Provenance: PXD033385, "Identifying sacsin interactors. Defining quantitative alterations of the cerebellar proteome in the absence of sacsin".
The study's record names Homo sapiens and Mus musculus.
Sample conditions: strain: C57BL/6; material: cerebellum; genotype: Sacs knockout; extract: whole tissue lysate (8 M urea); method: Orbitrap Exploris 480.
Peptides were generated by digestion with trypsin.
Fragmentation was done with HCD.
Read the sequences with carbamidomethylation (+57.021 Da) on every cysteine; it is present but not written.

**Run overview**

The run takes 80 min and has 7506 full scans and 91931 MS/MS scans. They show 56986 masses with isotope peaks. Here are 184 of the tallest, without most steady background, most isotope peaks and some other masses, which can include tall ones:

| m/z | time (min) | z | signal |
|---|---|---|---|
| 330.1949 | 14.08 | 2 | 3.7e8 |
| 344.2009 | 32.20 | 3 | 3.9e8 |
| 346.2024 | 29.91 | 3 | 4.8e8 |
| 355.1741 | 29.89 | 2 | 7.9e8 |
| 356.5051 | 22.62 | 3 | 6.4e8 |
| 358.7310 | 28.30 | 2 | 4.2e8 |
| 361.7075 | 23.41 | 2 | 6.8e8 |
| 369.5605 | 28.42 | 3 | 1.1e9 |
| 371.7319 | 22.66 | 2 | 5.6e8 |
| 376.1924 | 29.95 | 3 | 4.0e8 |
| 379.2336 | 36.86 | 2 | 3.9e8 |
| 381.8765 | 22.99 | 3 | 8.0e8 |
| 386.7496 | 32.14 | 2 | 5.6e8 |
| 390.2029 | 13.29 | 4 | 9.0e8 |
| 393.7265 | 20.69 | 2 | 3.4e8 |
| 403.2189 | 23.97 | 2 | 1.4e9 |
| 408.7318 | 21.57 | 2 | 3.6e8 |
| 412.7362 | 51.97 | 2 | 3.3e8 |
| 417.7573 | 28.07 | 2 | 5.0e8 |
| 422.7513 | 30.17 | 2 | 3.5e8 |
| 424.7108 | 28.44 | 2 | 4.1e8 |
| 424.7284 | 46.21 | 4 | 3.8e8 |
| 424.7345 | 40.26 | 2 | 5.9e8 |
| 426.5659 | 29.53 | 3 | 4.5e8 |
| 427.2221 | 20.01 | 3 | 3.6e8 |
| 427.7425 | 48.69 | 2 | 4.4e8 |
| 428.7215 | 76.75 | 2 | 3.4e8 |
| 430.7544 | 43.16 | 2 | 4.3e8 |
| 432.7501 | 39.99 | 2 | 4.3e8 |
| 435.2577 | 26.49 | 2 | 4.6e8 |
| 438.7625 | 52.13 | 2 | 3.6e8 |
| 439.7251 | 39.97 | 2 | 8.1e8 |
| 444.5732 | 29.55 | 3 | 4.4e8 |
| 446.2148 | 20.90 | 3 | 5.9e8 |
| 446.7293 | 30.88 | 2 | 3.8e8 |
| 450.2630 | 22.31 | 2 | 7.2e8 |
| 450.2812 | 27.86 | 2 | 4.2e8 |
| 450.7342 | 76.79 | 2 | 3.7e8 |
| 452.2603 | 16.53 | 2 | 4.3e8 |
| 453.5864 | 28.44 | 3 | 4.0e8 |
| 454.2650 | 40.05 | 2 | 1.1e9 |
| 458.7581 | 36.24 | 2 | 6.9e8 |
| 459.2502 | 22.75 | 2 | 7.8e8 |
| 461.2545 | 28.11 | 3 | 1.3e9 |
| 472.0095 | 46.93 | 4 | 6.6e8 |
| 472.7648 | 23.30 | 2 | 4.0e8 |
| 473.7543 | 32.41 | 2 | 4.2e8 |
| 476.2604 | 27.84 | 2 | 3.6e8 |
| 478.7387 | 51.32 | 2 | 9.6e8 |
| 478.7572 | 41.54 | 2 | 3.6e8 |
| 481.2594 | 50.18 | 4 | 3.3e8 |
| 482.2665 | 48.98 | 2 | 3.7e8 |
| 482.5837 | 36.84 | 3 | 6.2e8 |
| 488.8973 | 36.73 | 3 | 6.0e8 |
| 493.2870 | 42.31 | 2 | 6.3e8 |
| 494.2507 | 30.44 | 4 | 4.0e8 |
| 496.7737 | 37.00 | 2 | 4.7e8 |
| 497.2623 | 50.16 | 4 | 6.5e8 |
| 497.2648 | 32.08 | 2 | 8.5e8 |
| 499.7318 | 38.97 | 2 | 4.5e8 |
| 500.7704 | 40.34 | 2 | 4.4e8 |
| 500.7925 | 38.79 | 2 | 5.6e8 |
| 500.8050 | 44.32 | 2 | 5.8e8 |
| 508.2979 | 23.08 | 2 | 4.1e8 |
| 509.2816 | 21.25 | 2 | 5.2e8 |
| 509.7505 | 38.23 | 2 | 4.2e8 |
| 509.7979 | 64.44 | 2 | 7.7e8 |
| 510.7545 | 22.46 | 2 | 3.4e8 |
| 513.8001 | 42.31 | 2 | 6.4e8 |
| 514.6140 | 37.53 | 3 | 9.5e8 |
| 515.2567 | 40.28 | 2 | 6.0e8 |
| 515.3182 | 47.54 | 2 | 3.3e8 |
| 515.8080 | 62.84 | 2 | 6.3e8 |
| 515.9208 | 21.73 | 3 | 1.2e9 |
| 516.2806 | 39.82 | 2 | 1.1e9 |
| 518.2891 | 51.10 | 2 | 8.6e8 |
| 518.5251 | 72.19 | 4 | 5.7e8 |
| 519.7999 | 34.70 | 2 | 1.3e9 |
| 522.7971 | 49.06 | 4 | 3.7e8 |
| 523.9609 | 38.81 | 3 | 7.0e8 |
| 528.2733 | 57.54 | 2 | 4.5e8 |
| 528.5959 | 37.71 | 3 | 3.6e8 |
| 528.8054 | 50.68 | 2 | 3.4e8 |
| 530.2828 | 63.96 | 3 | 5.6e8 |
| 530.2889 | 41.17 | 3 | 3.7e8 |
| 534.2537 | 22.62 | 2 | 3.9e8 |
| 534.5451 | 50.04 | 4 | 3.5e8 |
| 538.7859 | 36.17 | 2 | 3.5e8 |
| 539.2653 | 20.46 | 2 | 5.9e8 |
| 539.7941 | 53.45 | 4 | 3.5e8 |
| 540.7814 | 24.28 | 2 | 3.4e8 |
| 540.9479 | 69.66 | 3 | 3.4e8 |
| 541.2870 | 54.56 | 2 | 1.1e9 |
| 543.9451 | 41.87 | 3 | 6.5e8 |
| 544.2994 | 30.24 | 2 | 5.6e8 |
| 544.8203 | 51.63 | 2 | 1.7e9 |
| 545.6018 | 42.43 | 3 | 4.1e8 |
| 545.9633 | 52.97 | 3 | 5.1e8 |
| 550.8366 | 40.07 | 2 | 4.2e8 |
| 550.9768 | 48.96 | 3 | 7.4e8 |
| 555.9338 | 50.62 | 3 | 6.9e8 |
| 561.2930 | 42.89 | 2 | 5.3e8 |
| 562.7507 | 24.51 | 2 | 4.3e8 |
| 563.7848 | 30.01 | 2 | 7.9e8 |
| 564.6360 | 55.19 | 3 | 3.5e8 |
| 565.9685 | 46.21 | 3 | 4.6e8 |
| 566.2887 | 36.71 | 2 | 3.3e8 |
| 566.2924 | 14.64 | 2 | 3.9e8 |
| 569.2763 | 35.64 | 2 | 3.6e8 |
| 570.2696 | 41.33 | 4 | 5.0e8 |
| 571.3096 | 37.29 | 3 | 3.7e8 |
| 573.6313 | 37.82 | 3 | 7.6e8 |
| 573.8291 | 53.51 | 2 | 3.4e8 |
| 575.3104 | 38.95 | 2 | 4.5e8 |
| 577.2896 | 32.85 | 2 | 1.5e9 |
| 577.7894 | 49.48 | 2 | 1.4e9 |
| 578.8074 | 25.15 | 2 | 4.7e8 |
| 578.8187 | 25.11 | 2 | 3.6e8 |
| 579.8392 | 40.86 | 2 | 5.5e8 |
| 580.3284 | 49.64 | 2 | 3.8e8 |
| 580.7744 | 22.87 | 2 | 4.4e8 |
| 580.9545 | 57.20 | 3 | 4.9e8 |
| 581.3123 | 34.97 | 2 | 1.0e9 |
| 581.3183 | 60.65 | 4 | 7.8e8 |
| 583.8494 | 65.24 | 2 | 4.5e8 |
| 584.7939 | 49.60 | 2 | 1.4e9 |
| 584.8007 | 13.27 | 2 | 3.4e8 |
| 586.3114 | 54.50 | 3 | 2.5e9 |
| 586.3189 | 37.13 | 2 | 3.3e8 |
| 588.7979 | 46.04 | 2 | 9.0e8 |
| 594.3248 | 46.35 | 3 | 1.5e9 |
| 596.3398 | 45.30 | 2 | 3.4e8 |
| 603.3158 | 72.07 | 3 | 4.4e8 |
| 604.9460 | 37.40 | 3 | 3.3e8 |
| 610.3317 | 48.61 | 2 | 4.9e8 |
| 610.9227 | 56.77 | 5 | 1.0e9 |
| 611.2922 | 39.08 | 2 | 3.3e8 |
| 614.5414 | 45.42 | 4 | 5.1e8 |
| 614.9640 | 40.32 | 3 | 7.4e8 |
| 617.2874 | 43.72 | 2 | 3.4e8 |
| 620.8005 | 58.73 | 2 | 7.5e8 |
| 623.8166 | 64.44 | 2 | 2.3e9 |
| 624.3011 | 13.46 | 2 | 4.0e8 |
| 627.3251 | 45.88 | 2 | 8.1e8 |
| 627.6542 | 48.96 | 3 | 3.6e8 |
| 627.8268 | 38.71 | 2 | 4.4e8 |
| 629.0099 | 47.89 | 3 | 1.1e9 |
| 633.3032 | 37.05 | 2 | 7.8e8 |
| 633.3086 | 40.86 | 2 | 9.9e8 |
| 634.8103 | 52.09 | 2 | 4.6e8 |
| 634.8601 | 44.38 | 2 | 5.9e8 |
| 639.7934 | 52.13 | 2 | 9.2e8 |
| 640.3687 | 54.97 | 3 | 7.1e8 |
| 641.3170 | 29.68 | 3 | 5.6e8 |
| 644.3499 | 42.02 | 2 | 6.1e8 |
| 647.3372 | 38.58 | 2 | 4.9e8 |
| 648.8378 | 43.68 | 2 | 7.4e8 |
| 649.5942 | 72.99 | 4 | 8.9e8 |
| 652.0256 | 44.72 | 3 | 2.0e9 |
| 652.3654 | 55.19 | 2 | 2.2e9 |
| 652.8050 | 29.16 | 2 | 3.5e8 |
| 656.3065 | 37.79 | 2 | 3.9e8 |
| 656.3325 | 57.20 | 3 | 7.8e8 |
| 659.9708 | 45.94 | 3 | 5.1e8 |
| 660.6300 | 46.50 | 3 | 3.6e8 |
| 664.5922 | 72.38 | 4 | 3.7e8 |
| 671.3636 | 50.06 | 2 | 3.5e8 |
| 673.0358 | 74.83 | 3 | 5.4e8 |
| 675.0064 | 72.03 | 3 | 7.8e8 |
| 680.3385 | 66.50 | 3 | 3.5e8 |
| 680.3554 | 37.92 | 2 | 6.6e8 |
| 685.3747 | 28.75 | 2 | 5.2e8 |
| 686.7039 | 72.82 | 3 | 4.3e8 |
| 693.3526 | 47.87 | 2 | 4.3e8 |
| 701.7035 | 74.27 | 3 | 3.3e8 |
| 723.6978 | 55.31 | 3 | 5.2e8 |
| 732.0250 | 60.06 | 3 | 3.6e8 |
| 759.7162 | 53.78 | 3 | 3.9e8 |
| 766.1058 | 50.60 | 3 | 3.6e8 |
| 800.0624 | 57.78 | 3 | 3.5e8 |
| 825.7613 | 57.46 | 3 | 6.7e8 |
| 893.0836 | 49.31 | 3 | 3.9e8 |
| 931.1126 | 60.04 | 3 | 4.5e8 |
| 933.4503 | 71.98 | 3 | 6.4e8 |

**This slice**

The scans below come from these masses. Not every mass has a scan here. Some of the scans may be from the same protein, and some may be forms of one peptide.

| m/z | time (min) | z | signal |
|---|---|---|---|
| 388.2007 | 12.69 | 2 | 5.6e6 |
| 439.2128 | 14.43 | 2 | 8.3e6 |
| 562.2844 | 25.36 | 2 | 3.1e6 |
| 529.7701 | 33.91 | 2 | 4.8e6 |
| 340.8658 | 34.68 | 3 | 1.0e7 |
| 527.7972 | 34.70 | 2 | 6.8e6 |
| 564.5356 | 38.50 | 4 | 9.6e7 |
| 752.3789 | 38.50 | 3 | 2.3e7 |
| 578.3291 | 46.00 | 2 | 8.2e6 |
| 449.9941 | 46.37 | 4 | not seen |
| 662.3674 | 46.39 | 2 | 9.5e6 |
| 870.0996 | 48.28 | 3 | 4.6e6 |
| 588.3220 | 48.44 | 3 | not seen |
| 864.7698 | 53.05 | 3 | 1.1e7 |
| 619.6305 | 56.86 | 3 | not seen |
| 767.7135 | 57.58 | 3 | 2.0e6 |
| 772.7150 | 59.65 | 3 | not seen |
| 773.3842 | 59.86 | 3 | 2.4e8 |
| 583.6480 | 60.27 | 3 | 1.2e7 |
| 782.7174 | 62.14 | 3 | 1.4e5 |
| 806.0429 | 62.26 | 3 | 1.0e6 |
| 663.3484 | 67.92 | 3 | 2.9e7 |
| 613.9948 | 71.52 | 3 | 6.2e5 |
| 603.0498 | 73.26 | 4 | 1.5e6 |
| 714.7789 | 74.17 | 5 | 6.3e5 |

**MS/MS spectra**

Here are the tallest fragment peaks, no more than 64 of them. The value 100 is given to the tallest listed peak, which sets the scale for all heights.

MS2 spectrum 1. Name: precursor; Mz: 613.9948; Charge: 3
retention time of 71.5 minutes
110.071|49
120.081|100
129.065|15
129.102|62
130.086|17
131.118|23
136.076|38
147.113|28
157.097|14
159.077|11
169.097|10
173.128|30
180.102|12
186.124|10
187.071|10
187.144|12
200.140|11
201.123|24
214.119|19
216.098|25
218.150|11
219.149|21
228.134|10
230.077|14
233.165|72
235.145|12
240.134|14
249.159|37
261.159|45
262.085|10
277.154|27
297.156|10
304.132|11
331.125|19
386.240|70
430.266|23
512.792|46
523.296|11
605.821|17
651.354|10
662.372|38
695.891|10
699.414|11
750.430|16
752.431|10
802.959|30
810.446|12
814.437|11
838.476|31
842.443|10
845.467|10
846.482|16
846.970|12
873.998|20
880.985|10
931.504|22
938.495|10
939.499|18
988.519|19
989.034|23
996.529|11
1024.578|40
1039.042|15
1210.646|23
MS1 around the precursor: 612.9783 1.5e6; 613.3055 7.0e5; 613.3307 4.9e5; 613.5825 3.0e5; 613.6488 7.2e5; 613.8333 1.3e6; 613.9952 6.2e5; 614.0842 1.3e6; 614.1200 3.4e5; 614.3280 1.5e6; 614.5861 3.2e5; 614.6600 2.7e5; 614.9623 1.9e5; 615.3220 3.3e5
Labelled peaks: y1 +K = 147.113; y6 = 699.414; y7 +D = 814.437; y9 +PI = 1024.578; y9^2 = 512.792; y11 +GE = 1210.646; y11^2 = 605.821; y12^2 +I = 662.372; y15^2 +M(+15.99)NV = 842.443; b1 +(+43.01)-I = 157.097; b2 +M(+15.99) = 304.132; y1-NH3 = 130.086; b2-CH4SO = 240.134; a1 = 129.102
Sequence: (+43.01)-IM(+15.99)NVIGEPIDERGPIK
Estimated probability: 85%
Other contenders: another sequence or form (15%)

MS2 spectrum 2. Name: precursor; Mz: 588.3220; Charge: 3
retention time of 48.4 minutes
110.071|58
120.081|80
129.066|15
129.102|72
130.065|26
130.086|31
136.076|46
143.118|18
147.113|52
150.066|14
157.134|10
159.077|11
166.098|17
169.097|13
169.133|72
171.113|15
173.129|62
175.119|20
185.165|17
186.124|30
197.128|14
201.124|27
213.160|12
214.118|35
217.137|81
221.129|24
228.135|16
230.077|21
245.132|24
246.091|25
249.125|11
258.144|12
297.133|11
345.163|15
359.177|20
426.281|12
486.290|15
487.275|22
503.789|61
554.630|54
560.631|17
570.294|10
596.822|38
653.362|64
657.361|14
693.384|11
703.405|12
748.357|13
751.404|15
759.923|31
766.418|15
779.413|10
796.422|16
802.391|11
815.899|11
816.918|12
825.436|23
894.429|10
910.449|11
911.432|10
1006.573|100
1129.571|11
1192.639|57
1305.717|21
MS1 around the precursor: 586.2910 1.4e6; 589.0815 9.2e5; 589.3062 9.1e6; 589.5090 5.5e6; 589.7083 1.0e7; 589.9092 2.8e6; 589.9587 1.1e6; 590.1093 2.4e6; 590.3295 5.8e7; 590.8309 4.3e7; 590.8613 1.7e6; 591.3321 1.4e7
Labelled peaks: y1 +K = 147.113; y7 = 796.422; y9 +PI = 1006.573; y9^2 = 503.789; y11 +GE = 1192.639; y11^2 = 596.822; y12 +I = 1305.717; y12^2 = 653.362; y14^2 +NV = 759.923; y15^2 +M = 825.436; b2 +IM = 245.132; b3 +N = 359.177; y1-H2O = 129.102; y1-NH3 = 130.086; y7-NH3 = 779.413; y14-NH3^2 = 751.404; y15-NH3^2 = 816.918; a2 = 217.137
Sequence: IMNVIGEPID(-18.01)ERGPIK
Estimated probability: 45%
Other contenders: IMNVIGEPIDE(-18.01)RGPIK (40%); another sequence or form (15%)
The site of the modification is ambiguous.

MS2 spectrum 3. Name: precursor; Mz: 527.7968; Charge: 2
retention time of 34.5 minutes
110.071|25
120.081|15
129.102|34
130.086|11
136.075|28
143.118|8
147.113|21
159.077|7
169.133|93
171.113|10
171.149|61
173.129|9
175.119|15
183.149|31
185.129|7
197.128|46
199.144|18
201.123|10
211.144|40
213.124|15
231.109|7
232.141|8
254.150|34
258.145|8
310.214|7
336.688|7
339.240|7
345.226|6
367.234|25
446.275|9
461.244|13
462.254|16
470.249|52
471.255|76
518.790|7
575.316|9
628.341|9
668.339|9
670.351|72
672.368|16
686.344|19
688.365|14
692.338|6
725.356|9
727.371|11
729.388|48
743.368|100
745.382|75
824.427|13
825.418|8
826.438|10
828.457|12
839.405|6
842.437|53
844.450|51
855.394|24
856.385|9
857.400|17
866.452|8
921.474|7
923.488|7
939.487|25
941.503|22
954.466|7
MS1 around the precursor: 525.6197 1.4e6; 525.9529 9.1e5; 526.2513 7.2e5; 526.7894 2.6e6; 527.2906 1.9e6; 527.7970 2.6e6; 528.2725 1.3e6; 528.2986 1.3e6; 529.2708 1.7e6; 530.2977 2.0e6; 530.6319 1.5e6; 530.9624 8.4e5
Labelled peaks: y1 +R = 175.119; y2 +G = 232.141; y3 +L = 345.226; y4 +T = 446.275; y5 +E = 575.316; y6 +P(+15.99) = 688.365; y7 +G = 745.382; y8 +V = 844.450; y9 +P = 941.503; y9^2 = 471.255; b2 +IP = 211.144; b3 +V = 310.214; b4 +G = 367.234; y6-H2O = 670.351; y7-H2O = 727.371; y8-H2O = 826.438; y9-H2O = 923.488; y9-H2O^2 = 462.254; a2 = 183.149; a4 = 339.240; prec-H2O^2 = 518.790; internal PVG = 254.150
Sequence: IPVGP(+15.99)ETLGR
Estimated probability: 70%
Other contenders: another sequence or form (30%)

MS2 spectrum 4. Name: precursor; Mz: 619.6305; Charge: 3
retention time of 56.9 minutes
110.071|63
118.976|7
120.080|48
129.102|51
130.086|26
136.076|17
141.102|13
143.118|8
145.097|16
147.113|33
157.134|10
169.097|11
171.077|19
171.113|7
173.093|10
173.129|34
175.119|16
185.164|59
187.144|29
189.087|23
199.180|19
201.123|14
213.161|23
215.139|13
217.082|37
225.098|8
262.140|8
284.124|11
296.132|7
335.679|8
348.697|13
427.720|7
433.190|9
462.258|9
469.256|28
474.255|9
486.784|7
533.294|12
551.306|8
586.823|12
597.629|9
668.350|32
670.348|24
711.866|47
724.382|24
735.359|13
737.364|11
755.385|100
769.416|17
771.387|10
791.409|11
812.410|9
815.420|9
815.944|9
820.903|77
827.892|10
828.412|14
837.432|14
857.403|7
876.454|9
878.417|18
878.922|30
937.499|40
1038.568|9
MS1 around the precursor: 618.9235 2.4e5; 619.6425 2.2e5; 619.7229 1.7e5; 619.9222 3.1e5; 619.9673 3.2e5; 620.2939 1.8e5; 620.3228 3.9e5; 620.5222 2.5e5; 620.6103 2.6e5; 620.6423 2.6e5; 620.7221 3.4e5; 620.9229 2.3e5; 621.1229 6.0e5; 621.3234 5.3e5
Labelled peaks: y1 +R = 175.119; y9^2 = 486.784; y10^2 +E = 551.306; y11^2 +A = 586.823; y12^2 +Y = 668.350; y13^2 +S = 711.866; y14^2 +S = 755.385; y15^2 +M = 820.903; y16^2 +D = 878.417; b2 +TD = 217.082; a2 = 189.087; imm(Y) = 136.076; y16^2+i = 878.922
Sequence: TDMSSYAEALREVSAAR
Estimated probability: 99%

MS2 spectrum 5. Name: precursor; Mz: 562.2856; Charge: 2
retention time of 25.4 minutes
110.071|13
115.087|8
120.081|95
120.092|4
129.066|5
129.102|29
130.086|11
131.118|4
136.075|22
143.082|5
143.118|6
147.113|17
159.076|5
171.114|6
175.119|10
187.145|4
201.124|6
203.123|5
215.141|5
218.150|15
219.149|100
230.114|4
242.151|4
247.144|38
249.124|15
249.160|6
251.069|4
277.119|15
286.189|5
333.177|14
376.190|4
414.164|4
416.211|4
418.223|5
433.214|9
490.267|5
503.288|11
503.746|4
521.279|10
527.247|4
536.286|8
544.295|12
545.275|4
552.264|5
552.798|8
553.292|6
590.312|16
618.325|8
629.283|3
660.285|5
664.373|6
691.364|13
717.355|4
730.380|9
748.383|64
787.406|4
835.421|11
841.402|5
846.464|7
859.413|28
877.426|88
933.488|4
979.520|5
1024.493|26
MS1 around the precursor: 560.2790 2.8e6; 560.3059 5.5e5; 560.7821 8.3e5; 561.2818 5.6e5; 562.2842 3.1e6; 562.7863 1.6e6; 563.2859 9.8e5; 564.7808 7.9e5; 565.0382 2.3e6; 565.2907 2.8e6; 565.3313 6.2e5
Labelled peaks: y1 +K = 147.113; y2 +A = 218.150; y3 +D = 333.177; y5 +GI = 503.288; y6 +S = 590.312; y7 +T = 691.364; y8 +G = 748.383; y9 +E = 877.426; y10 +F = 1024.493; b2 +VF = 247.144; b3 +E = 376.190; b4 +G = 433.214; y1-H2O = 129.102; y1-NH3 = 130.086; y2-NH3 = 201.124; y8-H2O = 730.380; y9-H2O = 859.413; y10-H2O^2 = 503.746; a2 = 219.149; internal GI-CO = 143.118; internal GT = 159.076; internal GI = 171.114; internal FE-CO = 249.124; internal FE = 277.119; imm(F) = 120.081
Sequence: VFEGTSGIDAK
Estimated probability: 99%

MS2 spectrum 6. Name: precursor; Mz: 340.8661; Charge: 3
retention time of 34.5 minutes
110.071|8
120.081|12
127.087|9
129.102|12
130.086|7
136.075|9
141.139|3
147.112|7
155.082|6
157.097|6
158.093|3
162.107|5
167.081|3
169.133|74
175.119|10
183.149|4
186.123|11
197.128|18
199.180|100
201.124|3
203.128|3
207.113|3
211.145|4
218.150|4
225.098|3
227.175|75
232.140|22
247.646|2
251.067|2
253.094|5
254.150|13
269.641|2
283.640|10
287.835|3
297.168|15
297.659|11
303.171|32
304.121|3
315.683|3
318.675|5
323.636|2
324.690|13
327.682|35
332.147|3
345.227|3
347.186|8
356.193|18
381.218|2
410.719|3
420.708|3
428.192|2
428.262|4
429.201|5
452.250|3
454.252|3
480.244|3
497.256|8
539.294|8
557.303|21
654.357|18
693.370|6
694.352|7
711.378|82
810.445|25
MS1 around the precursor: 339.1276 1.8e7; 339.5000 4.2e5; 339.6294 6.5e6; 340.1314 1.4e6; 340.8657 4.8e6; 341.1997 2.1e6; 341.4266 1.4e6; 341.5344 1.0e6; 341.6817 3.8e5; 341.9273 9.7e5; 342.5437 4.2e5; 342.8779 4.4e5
Labelled peaks: y1 +R = 175.119; y2 +G = 232.140; y3 +L = 345.227; y4 +T(-18.01) = 428.262; y5 +E = 557.303; y6 +P = 654.357; y6^2 = 327.682; y7 +G = 711.378; y7^2 = 356.193; y8 +V = 810.445; y9^2 +P = 454.252; y9^3 = 303.171; b2 +IP = 211.145; y1-NH3 = 158.093; y5-H2O = 539.294; y6-H2O^2 = 318.675; y7-H2O = 693.370; y7-NH3 = 694.352; y7-H2O^2 = 347.186; a2 = 183.149; internal PVG = 254.150; internal PVGPE = 480.244
Sequence: IPVGPET(-18.01)LGR
Estimated probability: 80%
Other contenders: IPVGPE(-18.01)TLGR (10%)
The site of the modification is ambiguous.

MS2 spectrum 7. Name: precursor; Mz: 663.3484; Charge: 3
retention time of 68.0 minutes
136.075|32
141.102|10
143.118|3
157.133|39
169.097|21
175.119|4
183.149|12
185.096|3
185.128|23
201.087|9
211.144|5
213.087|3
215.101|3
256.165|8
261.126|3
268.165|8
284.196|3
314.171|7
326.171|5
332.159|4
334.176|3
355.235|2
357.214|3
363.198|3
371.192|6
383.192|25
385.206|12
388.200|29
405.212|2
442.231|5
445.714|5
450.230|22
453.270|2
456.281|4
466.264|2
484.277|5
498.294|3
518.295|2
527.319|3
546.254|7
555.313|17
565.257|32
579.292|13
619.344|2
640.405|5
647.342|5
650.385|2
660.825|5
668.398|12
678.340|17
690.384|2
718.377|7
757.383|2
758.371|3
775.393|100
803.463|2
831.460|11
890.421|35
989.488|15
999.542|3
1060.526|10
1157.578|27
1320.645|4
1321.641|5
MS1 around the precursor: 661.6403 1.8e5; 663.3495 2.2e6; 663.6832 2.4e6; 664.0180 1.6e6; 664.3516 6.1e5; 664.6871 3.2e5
Labelled peaks: y1 +R = 175.119; y3 +TS = 363.198; y4 +S = 450.230; y5 +D = 565.257; y6 +L = 678.340; y7 +P = 775.393; y7^2 = 388.200; y8 +D = 890.421; y8^2 = 445.714; y9 +V = 989.488; y10 +A = 1060.526; y11 +P = 1157.578; y11^2 = 579.292; y12 +Y = 1320.645; y12^2 = 660.825; b2 +AI = 185.128; b3 +A = 256.165; b4 +E = 385.206; b5 +L = 498.294; b6 +G = 555.313; b7 +I = 668.398; b8 +Y = 831.460; b10 +PA = 999.542; y7-H2O = 757.383; y7-NH3 = 758.371; b7-H2O = 650.385; a2 = 157.133; a4 = 357.214; a6 = 527.319; a7 = 640.405; a8 = 803.463; internal PA-CO = 141.102; internal PA = 169.097; internal PL-CO = 183.149; internal AE = 201.087; internal PL = 211.144; internal DP = 213.087; internal VD = 215.101; internal PAV = 268.165; internal LGI = 284.196; internal IAE = 314.171; internal DPL = 326.171; internal YPA = 332.159; internal GIY = 334.176; internal AELG = 371.192; internal PAVD = 383.192; imm(Y) = 136.075; y12+i = 1321.641
Sequence: AIAELGIYPAVDPLDSTSR
Estimated probability: 99%

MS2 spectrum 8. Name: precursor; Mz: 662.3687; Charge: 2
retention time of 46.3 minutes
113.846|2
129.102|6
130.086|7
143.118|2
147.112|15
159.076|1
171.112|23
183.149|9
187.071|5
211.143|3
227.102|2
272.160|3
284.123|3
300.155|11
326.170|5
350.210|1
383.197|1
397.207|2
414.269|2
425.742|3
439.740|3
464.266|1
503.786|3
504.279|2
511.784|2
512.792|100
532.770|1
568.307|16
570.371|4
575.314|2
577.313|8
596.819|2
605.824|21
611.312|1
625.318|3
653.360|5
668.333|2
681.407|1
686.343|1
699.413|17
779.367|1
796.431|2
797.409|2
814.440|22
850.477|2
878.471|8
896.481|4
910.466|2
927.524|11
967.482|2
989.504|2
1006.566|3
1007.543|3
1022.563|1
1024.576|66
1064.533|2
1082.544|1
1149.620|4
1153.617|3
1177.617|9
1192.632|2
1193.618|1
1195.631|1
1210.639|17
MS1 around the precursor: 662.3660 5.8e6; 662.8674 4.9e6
Relative to scan 1, the neutral mass is about 516.24 Da lighter. Shared peaks include that scan's y1, y6, y7, y9, y9^2, y11 and y11^2.
Labelled peaks: y1 +K = 147.112; y4 +GPI = 414.269; y5 +R = 570.371; y6 +E = 699.413; y6^2 = 350.210; y7 +D = 814.440; y8 +I = 927.524; y8^2 = 464.266; y9 +P = 1024.576; y9^2 = 512.792; y10 +E = 1153.617; y10^2 = 577.313; y11 +G = 1210.639; y11^2 = 605.824; b2 +IG = 171.112; b3 +E = 300.155; b4 +P = 397.207; b6 +ID = 625.318; b8 +ER = 910.466; b9 +G = 967.482; b10 +P = 1064.533; b10^2 = 532.770; b11 +I = 1177.617; y1-H2O = 129.102; y1-NH3 = 130.086; y6-H2O = 681.407; y7-H2O = 796.431; y7-NH3 = 797.409; y9-H2O = 1006.566; y9-NH3 = 1007.543; y9-H2O^2 = 503.786; y9-NH3^2 = 504.279; y10-H2O^2 = 568.307; y11-H2O = 1192.632; y11-NH3 = 1193.618; y11-H2O^2 = 596.819; a2 = 143.118; a3 = 272.160; a11 = 1149.620; prec-H2O^2 = 653.360; internal GE-CO = 159.076; internal PI-CO = 183.149; internal GE = 187.071; internal PI = 211.143; internal EP = 227.102; internal GEP = 284.123; internal PID = 326.170; internal PIDER = 611.312; internal PIDERG = 668.333
Sequence: IGEPIDERGPIK
Estimated probability: 99%

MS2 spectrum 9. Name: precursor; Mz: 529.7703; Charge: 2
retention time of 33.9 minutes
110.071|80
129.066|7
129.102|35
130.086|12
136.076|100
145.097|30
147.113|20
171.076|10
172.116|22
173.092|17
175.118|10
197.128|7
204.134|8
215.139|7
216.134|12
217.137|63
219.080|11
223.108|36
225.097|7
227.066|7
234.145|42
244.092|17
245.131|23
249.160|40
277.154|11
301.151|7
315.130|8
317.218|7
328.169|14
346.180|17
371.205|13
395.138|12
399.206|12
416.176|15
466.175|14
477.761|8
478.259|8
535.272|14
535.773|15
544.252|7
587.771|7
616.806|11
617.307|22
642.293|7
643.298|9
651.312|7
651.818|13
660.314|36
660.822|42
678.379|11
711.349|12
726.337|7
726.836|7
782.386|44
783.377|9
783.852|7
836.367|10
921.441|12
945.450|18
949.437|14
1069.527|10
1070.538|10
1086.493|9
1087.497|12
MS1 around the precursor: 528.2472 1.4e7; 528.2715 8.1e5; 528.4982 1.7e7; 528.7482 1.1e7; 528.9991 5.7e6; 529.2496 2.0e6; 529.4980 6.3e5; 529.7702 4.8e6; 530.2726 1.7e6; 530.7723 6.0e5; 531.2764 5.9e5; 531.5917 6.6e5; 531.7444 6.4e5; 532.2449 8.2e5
Labelled peaks: y1 +K = 147.113; y2 +G = 204.134; y3 +I = 317.218; y6 +CYA = 711.349; y7 +A = 782.386; y8 +Y = 945.450; b2 +LY = 277.154; y1-H2O = 129.102; y1-NH3 = 130.086; a2 = 249.160; internal YAC = 395.138; internal ACYA = 466.175; imm(Y) = 136.076
Sequence: LYACYAIGK
Estimated probability: 90%

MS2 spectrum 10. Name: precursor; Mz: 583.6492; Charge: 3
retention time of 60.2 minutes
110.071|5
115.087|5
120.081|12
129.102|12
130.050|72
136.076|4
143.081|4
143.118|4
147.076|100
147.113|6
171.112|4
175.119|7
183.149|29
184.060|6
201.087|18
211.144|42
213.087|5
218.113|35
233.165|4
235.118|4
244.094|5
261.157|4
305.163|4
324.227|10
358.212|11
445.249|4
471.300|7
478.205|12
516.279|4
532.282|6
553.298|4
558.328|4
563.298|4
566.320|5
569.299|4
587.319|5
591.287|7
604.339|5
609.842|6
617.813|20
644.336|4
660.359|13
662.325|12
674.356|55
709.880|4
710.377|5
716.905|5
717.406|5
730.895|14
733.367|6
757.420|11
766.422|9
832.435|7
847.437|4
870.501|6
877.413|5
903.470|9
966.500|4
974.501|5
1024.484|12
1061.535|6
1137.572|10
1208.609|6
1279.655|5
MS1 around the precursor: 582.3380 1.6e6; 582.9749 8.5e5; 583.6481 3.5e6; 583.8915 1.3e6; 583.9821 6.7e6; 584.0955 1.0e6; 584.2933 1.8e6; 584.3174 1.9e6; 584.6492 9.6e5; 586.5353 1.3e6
Labelled peaks: y1 +Q = 147.076; y2 +A = 218.113; b2 +IP = 211.144; b3 +I = 324.227; b4 +F = 471.300; b5 +S = 558.328; b8 +AAG = 757.420; b9 +L = 870.501; b12^2 +PHN = 609.842; b13^2 +E = 674.356; b14^2 +I = 730.895; b15^2 +A = 766.422; y1-NH3 = 130.050; y2-NH3 = 201.087; y9-H2O = 974.501; a2 = 183.149; internal AA-CO = 115.087; internal AA = 143.081; internal GL-CO = 143.118; internal GL = 171.112; internal IF-CO = 233.165; internal PH = 235.118; internal NE = 244.094; internal IF = 261.157; internal PIF = 358.212; internal PHNE = 478.205; internal PIFSA = 516.279; internal PIFSAA = 587.319; internal PHNEI = 591.287; internal PHNEIA = 662.325; imm(H) = 110.071; imm(F) = 120.081
Sequence: IPIFSAAGLPHNEIAAQ
Estimated probability: 99%

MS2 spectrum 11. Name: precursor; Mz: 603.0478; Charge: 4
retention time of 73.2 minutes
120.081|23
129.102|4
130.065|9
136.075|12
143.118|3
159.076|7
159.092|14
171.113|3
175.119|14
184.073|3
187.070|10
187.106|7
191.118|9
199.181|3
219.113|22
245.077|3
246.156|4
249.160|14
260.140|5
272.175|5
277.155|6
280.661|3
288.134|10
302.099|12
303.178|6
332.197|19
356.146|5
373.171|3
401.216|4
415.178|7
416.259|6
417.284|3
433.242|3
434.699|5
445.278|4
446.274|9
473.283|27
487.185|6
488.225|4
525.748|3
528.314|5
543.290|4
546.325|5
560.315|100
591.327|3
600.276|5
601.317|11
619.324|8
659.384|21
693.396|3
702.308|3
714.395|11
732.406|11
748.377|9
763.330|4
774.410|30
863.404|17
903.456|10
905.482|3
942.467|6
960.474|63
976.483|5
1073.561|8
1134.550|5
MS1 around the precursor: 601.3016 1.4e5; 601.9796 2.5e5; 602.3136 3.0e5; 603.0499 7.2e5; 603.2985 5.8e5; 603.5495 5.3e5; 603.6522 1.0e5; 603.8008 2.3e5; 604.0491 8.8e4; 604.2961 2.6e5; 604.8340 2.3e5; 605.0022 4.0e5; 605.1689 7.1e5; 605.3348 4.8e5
Labelled peaks: y1 +R = 175.119; y2 +A = 246.156; y4 +SI = 446.274; y5 +N = 560.315; y5^2 = 280.661; y7 +GM = 748.377; y8 +D = 863.404; y9 +I = 976.483; y11 +SA = 1134.550; b2 +IY = 277.155; b6 = 763.330; y5-NH3 = 543.290; a2 = 249.160; internal PEE = 356.146; internal PEEM = 487.185; imm(Y) = 136.075
Sequence: IYPEEMIQTGISAIDGMNSIAR
Estimated probability: 90%

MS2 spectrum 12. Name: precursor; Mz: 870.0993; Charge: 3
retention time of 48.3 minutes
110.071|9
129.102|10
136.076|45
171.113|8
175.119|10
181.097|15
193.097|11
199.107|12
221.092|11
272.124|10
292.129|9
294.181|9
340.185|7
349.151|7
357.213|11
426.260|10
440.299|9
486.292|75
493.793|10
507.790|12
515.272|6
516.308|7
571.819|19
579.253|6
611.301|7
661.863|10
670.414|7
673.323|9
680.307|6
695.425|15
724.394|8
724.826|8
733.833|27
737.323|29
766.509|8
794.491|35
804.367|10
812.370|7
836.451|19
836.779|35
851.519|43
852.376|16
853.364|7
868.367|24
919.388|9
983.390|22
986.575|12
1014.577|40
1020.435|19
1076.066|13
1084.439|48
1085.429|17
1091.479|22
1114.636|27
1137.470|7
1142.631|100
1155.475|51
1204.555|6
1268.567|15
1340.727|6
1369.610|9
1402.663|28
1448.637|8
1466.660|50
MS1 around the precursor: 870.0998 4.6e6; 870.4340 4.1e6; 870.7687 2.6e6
Labelled peaks: y1 +R = 175.119; y4 +M(+15.99)QE = 579.253; y5 +T = 680.307; y6 +G = 737.323; y7 +M = 868.367; y8 +D = 983.390; y9 +T = 1084.439; y10 +A = 1155.475; y11 +L = 1268.567; y12 +T = 1369.610; y13 +P = 1466.660; y13^2 = 733.833; b2 +LG = 171.113; b4 +RI = 440.299; b7 +PSA = 695.425; b8 +V = 794.491; b9 +G = 851.519; b9^2 = 426.260; b10 +Y = 1014.577; b10^2 = 507.790; b11 +Q = 1142.631; b11^2 = 571.819; b13 +PT = 1340.727; y6-CH4SO = 673.323; y7-CH4SO = 804.367; y8-CH4SO = 919.388; y9-CH4SO = 1020.435; y10-CH4SO = 1091.479; y10-H2O = 1137.470; y11-CH4SO = 1204.555; y13-CH4SO = 1402.663; y13-H2O = 1448.637; y13-H2O^2 = 724.826; b13-H2O^2 = 661.863; a10 = 986.575; a11 = 1114.636; internal PT-H2O = 181.097; internal GY-CO = 193.097; internal PT = 199.107; internal GY = 221.092; internal YQ = 292.129; internal GYQ = 349.151; imm(Y) = 136.076
Sequence: LGRIPSAVGYQPTLATDMGTM(+15.99)QER
Estimated probability: 99%

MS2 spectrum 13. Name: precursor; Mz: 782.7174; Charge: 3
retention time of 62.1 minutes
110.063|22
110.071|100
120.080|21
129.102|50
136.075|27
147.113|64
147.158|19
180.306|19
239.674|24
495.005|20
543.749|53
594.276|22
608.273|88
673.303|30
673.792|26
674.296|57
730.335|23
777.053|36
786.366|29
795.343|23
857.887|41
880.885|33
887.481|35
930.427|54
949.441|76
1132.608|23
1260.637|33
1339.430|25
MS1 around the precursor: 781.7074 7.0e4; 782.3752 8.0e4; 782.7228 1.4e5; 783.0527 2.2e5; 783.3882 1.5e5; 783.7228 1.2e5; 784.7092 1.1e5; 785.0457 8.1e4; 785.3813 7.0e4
Labelled peaks: y1 +K = 147.113; y8 = 887.481; y11 +EMI = 1260.637; b6 = 673.303; b7 +L = 786.366; b8 +Y = 949.441; b9^2 +H = 543.749; b10^2 +E = 608.273; b11^2 +M = 673.792; b12^2 +I = 730.335; b15^2 +ES(+27.99)G = 880.885; b16^2 +V = 930.427; y1-H2O = 129.102; prec-NH3^3 = 777.053; imm(H) = 110.071; imm(Y) = 136.075
Sequence: TREGNDLYHEMIES(+27.99)GVINLK
Estimated probability: 85%
Other contenders: another sequence or form (15%)

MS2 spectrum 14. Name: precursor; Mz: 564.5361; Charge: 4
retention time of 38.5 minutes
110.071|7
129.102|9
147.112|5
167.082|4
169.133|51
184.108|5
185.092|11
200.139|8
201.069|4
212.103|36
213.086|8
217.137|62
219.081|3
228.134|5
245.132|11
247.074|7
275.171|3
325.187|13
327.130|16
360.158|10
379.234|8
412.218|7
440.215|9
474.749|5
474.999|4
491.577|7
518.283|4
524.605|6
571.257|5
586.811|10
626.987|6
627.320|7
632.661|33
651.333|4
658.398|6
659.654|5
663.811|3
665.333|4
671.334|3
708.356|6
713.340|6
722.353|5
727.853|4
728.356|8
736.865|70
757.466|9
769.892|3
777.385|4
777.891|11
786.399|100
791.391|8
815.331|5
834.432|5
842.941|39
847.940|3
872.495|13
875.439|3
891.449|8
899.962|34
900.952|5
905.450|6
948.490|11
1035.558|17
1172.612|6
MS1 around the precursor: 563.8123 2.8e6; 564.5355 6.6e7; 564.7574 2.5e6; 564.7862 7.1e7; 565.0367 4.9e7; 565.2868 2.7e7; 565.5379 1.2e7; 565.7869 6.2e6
Labelled peaks: y1 +K = 147.112; y2 +Q = 275.171; y6 = 658.398; y7 +V = 757.466; y7^2 = 379.234; y8 +D = 872.495; y9 +Y = 1035.558; y9^2 = 518.283; y10 +H = 1172.612; y10^2 = 586.811; y11^2 +E = 651.333; y12^2 +N = 708.356; y13^2 +G = 736.865; y13^3 = 491.577; y14^2 +V = 786.399; y14^3 = 524.605; y15^2 +I = 842.941; y16^2 +N = 899.962; y17^2 +P = 948.490; y17^3 = 632.661; y17^4 = 474.749; b2 +IM = 245.132; b3 +D = 360.158; b5 +PN = 571.257; y1-H2O = 129.102; y13-H2O^2 = 727.853; y13-NH3^2 = 728.356; y14-NH3^2 = 777.891; y15-NH3^2 = 834.432; y16-NH3^2 = 891.449; a2 = 217.137; internal PN-CO = 184.108; internal DP-CO = 185.092; internal NI-CO = 200.139; internal PN = 212.103; internal DP = 213.086; internal MD-CO = 219.081; internal NI = 228.134; internal MD = 247.074; internal PNI = 325.187; internal DPN = 327.130; internal DPNI = 440.215; imm(H) = 110.071; y17^4+i = 474.999
Sequence: IMDPNIVGNEHYDVARGVQK
Estimated probability: 99%

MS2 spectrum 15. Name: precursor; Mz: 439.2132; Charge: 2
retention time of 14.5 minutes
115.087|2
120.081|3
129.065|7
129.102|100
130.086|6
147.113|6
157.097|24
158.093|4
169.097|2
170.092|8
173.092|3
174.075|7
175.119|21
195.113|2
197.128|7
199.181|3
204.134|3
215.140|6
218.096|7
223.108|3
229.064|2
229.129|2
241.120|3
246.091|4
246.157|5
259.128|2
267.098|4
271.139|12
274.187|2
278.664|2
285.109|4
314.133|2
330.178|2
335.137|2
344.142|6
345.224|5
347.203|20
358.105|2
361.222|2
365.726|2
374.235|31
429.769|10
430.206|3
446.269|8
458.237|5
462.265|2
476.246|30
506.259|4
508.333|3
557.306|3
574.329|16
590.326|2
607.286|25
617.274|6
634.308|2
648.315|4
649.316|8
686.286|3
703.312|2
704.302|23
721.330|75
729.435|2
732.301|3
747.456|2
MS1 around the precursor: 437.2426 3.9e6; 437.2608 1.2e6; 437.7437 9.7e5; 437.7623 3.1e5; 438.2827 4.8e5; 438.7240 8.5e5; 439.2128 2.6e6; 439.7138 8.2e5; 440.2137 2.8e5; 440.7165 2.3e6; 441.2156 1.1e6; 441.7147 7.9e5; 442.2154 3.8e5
Labelled peaks: y1 +R = 175.119; y2 +A = 246.157; y3 +T = 347.203; y4 +E = 476.246; y5 +M = 607.286; y6 +N = 721.330; b2 +GV = 157.097; b3 +N = 271.139; b7 = 703.312; y1-NH3 = 158.093; y2-NH3 = 229.129; y3-NH3 = 330.178; y4-H2O = 458.237; y6-NH3 = 704.302; b7-NH3 = 686.286; a2 = 129.102; prec-H2O^2 = 430.206; internal TA = 173.092; internal NM-CO = 218.096; internal NM = 246.091
Sequence: GVNMETAR
Estimated probability: 99%

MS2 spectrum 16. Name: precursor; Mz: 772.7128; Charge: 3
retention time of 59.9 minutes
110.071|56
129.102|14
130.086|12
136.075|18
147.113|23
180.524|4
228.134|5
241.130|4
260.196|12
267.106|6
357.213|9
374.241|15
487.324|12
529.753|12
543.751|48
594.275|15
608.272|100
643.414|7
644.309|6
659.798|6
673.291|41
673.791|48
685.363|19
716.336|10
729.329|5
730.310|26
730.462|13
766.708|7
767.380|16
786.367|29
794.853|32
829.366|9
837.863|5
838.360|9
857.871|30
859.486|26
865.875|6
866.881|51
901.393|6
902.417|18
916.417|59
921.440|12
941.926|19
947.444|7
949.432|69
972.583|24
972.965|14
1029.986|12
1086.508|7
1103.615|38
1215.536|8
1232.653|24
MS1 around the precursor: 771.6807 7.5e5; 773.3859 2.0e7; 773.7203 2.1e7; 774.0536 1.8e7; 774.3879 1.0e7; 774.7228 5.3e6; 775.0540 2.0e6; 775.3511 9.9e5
Relative to scan 13, this peptide measures about 30.01 Da lighter. Recurring here: that scan's b6, b7, b8, b9^2 and y1. Shifted by that mass, divided by the ion's charge: scan 13's b15^2 to 865.875.
Labelled peaks: y1 +K = 147.113; y2 +L = 260.196; y3 +N = 374.241; y4 +I = 487.324; y6 +GV = 643.414; y8 +ES = 859.486; y9 +I = 972.583; y18^2 = 1029.986; b6 = 673.291; b7 +L = 786.367; b8 +Y = 949.432; b9 +H = 1086.508; b9^2 = 543.751; b12^2 +E(-18.01)M(+15.99)I = 729.329; b15^2 +ESG = 865.875; y1-H2O = 129.102; y1-NH3 = 130.086; y3-NH3 = 357.213; b2-NH3 = 241.130; a8 = 921.440; prec-H2O^3 = 766.708; internal IN = 228.134; imm(H) = 110.071; imm(Y) = 136.075
Sequence: TREGNDLYHE(-18.01)M(+15.99)IESGVINLK
Estimated probability: 55%
Other contenders: TREGNDLYHEM(+15.99)IES(-18.01)GVINLK (5%); TREGNDLYHEM(+15.99)IE(-18.01)SGVINLK (5%); another sequence or form (35%)
The site of the modification is ambiguous.

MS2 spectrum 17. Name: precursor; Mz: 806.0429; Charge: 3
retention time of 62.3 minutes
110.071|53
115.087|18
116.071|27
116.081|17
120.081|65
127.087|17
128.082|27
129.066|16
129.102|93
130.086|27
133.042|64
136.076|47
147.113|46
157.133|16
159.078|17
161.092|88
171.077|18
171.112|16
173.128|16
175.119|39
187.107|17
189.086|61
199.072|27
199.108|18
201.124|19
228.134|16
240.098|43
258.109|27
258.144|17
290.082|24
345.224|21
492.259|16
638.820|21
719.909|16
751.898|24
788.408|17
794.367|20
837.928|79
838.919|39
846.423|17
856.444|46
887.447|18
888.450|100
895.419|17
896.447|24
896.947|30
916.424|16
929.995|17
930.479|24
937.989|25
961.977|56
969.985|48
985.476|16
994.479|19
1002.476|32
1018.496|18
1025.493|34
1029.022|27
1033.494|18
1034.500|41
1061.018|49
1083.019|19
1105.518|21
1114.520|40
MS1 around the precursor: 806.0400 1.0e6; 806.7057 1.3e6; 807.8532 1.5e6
Labelled peaks: none made
Sequence: no confident match

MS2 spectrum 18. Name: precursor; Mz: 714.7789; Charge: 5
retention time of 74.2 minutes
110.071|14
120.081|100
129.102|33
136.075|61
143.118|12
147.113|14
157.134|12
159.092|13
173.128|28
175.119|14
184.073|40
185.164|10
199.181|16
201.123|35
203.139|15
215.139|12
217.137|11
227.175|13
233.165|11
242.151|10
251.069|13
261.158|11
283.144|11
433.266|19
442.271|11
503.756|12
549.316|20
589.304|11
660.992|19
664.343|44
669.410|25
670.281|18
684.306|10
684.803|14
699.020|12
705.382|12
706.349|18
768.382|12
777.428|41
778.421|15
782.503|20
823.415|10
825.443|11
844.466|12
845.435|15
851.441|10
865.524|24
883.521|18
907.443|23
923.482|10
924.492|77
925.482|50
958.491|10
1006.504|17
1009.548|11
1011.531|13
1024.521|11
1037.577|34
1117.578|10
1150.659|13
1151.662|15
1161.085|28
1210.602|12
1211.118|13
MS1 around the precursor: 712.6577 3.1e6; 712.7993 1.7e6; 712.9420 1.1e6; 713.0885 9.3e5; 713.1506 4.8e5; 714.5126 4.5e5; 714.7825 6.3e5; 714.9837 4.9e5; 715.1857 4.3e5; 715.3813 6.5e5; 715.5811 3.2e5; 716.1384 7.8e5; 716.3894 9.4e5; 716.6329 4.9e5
Labelled peaks: y1 +R = 175.119; y4 +NIF = 549.316; y5 +D = 664.343; y6 +I = 777.428; y7 +F = 924.492; y8 +L = 1037.577; y9 +L = 1150.659; b7 = 669.410; b8 +L = 782.503; b9 +T = 883.521; b9^2 = 442.271; b21^2 = 1161.085; b22^2 +V = 1210.602; b9-H2O = 865.524; b9-H2O^2 = 433.266; internal TV-CO = 173.128; internal LL-CO = 199.181; internal TV = 201.123; internal LT = 215.139; internal LL = 227.175; internal LF-CO = 233.165; internal LF = 261.158; imm(F) = 120.081; imm(Y) = 136.075; y9+i = 1151.662
Sequence: ARVALTGLTVAEYFRDQEGQDVLLFIDNIFR
Estimated probability: 90%

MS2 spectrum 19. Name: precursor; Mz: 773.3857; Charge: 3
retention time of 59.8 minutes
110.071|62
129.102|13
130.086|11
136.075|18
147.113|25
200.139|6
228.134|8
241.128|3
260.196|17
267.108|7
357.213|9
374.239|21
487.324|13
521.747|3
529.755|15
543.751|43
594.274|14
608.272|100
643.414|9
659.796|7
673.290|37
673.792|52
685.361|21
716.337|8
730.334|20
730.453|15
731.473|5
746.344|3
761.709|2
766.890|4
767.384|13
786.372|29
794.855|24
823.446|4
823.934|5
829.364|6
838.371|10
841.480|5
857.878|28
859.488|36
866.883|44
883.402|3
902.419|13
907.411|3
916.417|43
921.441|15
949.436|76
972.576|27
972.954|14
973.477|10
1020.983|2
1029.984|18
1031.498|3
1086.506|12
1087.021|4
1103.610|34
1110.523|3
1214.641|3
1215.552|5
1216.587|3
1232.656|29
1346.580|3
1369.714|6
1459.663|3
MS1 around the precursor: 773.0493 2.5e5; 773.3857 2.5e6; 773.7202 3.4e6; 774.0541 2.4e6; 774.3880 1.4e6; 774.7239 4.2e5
Relative to scan 13, the neutral mass is about 28.00 Da lighter. The peaks in common include scan 13's b6, b7, b8, b9^2, b10^2, b11^2, b12^2 and y1. Moved by the same mass, divided by the ion's charge: that scan's b15^2 to 866.883, b16^2 to 916.417, y8 to 859.488, y11 to 1232.656.
Labelled peaks: y1 +K = 147.113; y2 +L = 260.196; y3 +N = 374.239; y4 +I = 487.324; y6 +GV = 643.414; y7 +S = 730.453; y8 +E = 859.488; y9 +I = 972.576; y10 +M = 1103.610; y11 +E = 1232.656; y12 +H = 1369.714; y12^2 = 685.361; y13^2 +Y = 766.890; b6 = 673.290; b7 +L = 786.372; b8 +Y = 949.436; b9^2 +H = 543.751; b10^2 +E = 608.272; b11 +M = 1346.580; b11^2 = 673.792; b12 +I = 1459.663; b12^2 = 730.334; b13^2 +E = 794.855; b14^2 +S = 838.371; b15^2 +G = 866.883; b16^2 +V = 916.417; b17^2 +I = 972.954; b18^2 +N = 1029.984; y1-H2O = 129.102; y1-NH3 = 130.086; y3-NH3 = 357.213; y8-H2O = 841.480; y11-H2O = 1214.641; b2-NH3 = 241.128; b14-H2O^2 = 829.364; b15-H2O^2 = 857.878; b16-H2O^2 = 907.411; b18-H2O^2 = 1020.983; a8 = 921.441; prec-H2O^3 = 767.384; internal IN-CO = 200.139; internal IN = 228.134; internal HE = 267.108; imm(H) = 110.071; imm(Y) = 136.075
Sequence: TREGNDLYHEMIESGVINLK
Estimated probability: 99%

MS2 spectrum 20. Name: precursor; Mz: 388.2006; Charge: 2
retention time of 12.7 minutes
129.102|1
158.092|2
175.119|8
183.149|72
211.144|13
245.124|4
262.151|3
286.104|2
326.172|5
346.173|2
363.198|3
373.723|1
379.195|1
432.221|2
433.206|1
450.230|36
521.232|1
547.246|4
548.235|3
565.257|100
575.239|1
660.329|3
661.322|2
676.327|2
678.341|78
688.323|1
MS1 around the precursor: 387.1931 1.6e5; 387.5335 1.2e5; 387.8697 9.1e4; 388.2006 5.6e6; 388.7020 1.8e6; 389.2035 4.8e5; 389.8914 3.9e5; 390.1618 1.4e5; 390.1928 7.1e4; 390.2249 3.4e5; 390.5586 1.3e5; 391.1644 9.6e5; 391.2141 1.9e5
Relative to scan 7, this peptide measures about 1212.64 Da lighter. Shared peaks include scan 7's y1, y3, y4, y5 and y6.
Labelled peaks: y1 +R = 175.119; y2 +S = 262.151; y3 +T = 363.198; y4 +S = 450.230; y5 +D = 565.257; y6 +L = 678.341; b2 +PL = 211.144; b3 +D = 326.172; y1-NH3 = 158.092; y2-NH3 = 245.124; y3-NH3 = 346.173; y4-H2O = 432.221; y4-NH3 = 433.206; y5-H2O = 547.246; y5-NH3 = 548.235; y6-H2O = 660.329; a2 = 183.149; prec-H2O^2 = 379.195
Sequence: PLDSTSR
Estimated probability: 99%

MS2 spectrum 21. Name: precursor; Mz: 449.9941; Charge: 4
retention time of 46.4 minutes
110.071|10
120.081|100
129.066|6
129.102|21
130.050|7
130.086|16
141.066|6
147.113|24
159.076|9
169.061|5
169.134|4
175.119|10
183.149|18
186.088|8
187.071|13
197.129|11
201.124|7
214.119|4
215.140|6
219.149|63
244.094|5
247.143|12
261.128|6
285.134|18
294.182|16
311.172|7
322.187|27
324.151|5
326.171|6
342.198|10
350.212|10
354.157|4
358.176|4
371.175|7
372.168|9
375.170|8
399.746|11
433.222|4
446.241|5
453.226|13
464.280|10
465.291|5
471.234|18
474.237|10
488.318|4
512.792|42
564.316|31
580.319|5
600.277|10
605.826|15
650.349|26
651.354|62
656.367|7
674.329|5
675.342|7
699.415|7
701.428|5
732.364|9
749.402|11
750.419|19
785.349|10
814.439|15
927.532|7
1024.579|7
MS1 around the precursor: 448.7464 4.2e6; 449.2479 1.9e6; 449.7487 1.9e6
Against scan 1, this peptide measures about 43.02 Da lighter. Recurring here: scan 1's y1, y6, y7, y9, y9^2 and y11^2.
Labelled peaks: y1 +K = 147.113; y6 = 699.415; y6^2 = 350.212; y7 +D = 814.439; y8 +I = 927.532; y9 +P = 1024.579; y9^2 = 512.792; y9^3 = 342.198; y11^2 +GE = 605.826; b2 +IM(+15.99) = 261.128; b3 +N = 375.170; b4 +V = 474.237; y1-H2O = 129.102; y1-NH3 = 130.086; b2-CH4SO = 197.129; b3-CH4SO = 311.172; a4 = 446.241; internal PID = 326.171
Sequence: IM(+15.99)NVIGEPIDERGPIK
Estimated probability: 99%
Looks chimeric with: HFSVEGQLEFR, charge 3, m/z 450.23; its peaks: y1 = 175.119; b2 = 285.134; y2 = 322.187; b3 = 372.168; b4 = 471.234; y4 = 564.316; b5 = 600.277

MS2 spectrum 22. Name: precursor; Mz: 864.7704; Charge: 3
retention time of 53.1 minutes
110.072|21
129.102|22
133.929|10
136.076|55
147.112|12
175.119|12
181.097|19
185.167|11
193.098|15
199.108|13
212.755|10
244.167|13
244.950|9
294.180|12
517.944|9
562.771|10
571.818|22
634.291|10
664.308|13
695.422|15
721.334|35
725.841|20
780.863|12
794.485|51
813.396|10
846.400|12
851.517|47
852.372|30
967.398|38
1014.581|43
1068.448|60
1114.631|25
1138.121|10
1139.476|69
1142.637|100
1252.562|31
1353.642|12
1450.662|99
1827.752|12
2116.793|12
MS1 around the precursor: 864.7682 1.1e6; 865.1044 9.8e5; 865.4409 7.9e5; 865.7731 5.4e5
Against scan 12, this peptide measures about 15.99 Da lighter. Shared peaks include scan 12's b7, b8, b9, b10, b11, b11^2 and y1. Shifted by that mass: scan 12's y5 to 664.308, y6 to 721.334, y7 to 852.372, y8 to 967.398, y9 to 1068.448.
Labelled peaks: y1 +R = 175.119; y5 = 664.308; y6 +G = 721.334; y7 +M = 852.372; y8 +D = 967.398; y9 +T = 1068.448; y10 +A = 1139.476; y11 +L = 1252.562; y13 +PT = 1450.662; y13^2 = 725.841; b7 = 695.422; b8 +V = 794.485; b9 +G = 851.517; b10 +Y = 1014.581; b11 +Q = 1142.637; b11^2 = 571.818; y14-H2O^2 = 780.863; internal PT-H2O = 181.097; internal PT = 199.108; imm(Y) = 136.076
Sequence: LGRIPSAVGYQPTLATDMGTMQER
Estimated probability: 99%

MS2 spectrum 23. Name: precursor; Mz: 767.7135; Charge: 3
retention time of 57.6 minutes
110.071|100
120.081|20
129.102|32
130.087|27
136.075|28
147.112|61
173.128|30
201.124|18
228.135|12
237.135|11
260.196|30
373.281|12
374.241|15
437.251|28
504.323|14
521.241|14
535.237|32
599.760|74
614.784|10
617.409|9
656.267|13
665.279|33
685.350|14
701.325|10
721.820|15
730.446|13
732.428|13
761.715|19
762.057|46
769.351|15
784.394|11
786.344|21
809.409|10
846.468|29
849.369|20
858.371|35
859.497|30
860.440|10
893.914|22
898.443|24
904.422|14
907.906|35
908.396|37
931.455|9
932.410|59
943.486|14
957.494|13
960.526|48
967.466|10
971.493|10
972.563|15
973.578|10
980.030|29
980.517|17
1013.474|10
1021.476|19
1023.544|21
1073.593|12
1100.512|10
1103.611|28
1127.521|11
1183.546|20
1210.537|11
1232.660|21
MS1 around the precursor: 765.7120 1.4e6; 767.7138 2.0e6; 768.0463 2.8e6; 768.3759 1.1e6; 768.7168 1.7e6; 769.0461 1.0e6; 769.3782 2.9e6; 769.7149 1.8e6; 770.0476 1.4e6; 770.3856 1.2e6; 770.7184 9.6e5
Against scan 19, this peptide measures about 17.02 Da lighter. Recurring here: scan 19's y2, y3, y7, y8, y9, y10, y11 and y12^2. Moved by the same mass, divided by the ion's charge: scan 19's b6 to 656.267, b7 to 769.351, b8 to 932.410, b9^2 to 535.237, b10^2 to 599.760.
Labelled peaks: y1 +K = 147.112; y2 +L = 260.196; y3 +N = 374.241; y7 = 730.446; y8 +E = 859.497; y9 +I = 972.563; y10 +M = 1103.611; y11 +E = 1232.660; y12^2 +H = 685.350; b6 = 656.267; b7 +L = 769.351; b8 +Y = 932.410; b9^2 +H = 535.237; b10^2 +E = 599.760; b11^2 +M = 665.279; b12^2 +I = 721.820; b13^2 +E = 786.344; b15^2 +SG = 858.371; b16^2 +V = 907.906; b18^2 +IN = 1021.476; y1-H2O = 129.102; y1-NH3 = 130.087; y18-H2O^2 = 1013.474; b15-H2O^2 = 849.369; a8 = 904.422; prec-H2O^3 = 761.715; internal IN = 228.135; imm(H) = 110.071; imm(Y) = 136.075; prec-H2O^3+i = 762.057
Sequence: TREGN(-17.03)DLYHEMIESGVINLK
Estimated probability: 65%
Other contenders: another sequence or form (35%)

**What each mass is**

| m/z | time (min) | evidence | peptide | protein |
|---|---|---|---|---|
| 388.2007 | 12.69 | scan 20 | PLDSTSR | Atp5f1b |
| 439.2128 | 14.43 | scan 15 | GVNMETAR | Atp6v1b2 (or a close relative) |
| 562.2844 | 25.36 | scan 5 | VFEGTSGIDAK | Atp6v1b2 |
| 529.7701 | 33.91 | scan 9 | LYACYAIGK | Atp6v1b2 (or a close relative) |
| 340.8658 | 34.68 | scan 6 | IPVGPET(-18.01)LGR (site uncertain) | Atp5f1b |
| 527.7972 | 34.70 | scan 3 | IPVGP(+15.99)ETLGR (uncertain) | Atp5f1b, if the peptide is right |
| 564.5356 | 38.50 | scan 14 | IMDPNIVGNEHYDVARGVQK | Atp5f1b |
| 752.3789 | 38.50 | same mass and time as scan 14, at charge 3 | IMDPNIVGNEHYDVARGVQK | Atp5f1b |
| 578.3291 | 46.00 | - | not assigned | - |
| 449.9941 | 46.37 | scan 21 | IM(+15.99)NVIGEPIDERGPIK | Atp5f1b |
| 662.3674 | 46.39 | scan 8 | IGEPIDERGPIK | Atp5f1b |
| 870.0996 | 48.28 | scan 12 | LGRIPSAVGYQPTLATDMGTM(+15.99)QER | Atp5f1b |
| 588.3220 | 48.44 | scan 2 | IMNVIGEPID(-18.01)ERGPIK (site uncertain) | Atp5f1b |
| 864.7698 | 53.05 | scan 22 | LGRIPSAVGYQPTLATDMGTMQER | Atp5f1b |
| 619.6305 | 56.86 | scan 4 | TDMSSYAEALREVSAAR | Atp6v1b2 (or a close relative) |
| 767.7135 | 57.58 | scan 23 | TREGN(-17.03)DLYHEMIESGVINLK (uncertain) | Atp5f1b, if the peptide is right |
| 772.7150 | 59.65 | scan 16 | TREGNDLYHE(-18.01)M(+15.99)IESGVINLK (uncertain) | Atp5f1b, if the peptide is right |
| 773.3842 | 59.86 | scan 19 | TREGNDLYHEMIESGVINLK | Atp5f1b |
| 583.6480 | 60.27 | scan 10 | IPIFSAAGLPHNEIAAQ | Atp6v1b2 (or a close relative) |
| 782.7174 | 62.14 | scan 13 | TREGNDLYHEMIES(+27.99)GVINLK | Atp5f1b |
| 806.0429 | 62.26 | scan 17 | not assigned | - |
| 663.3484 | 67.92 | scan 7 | AIAELGIYPAVDPLDSTSR | Atp5f1b |
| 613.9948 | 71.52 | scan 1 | (+43.01)-IM(+15.99)NVIGEPIDERGPIK | Atp5f1b |
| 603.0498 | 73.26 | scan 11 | IYPEEMIQTGISAIDGMNSIAR | Atp6v1b2 |
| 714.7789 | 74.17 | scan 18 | ARVALTGLTVAEYFRDQEGQDVLLFIDNIFR | Atp5f1b |

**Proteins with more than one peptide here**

- Scans 1, 2, 6, 7, 8, 12, 13, 14, 18, 19, 20, 21 and 22: 9 peptides of ATP synthase F(1) complex catalytic subunit beta, mitochondrial (Atp5f1b, P56480). These scans cover residues 134-159, 240-259, 280-310, 322-345 and 388-426 of its 529 residues. Scans 3, 16 and 23 may belong here too.
- Scans 4, 5, 9, 10, 11 and 15: 6 peptides of V-type proton ATPase subunit B, brain isoform (Atp6v1b2, P62814). These scans cover residues 98-108, 164-185, 189-205, 235-242, 298-314 and 422-430 of its 511 residues. 4 of the peptides could also come from a close relative.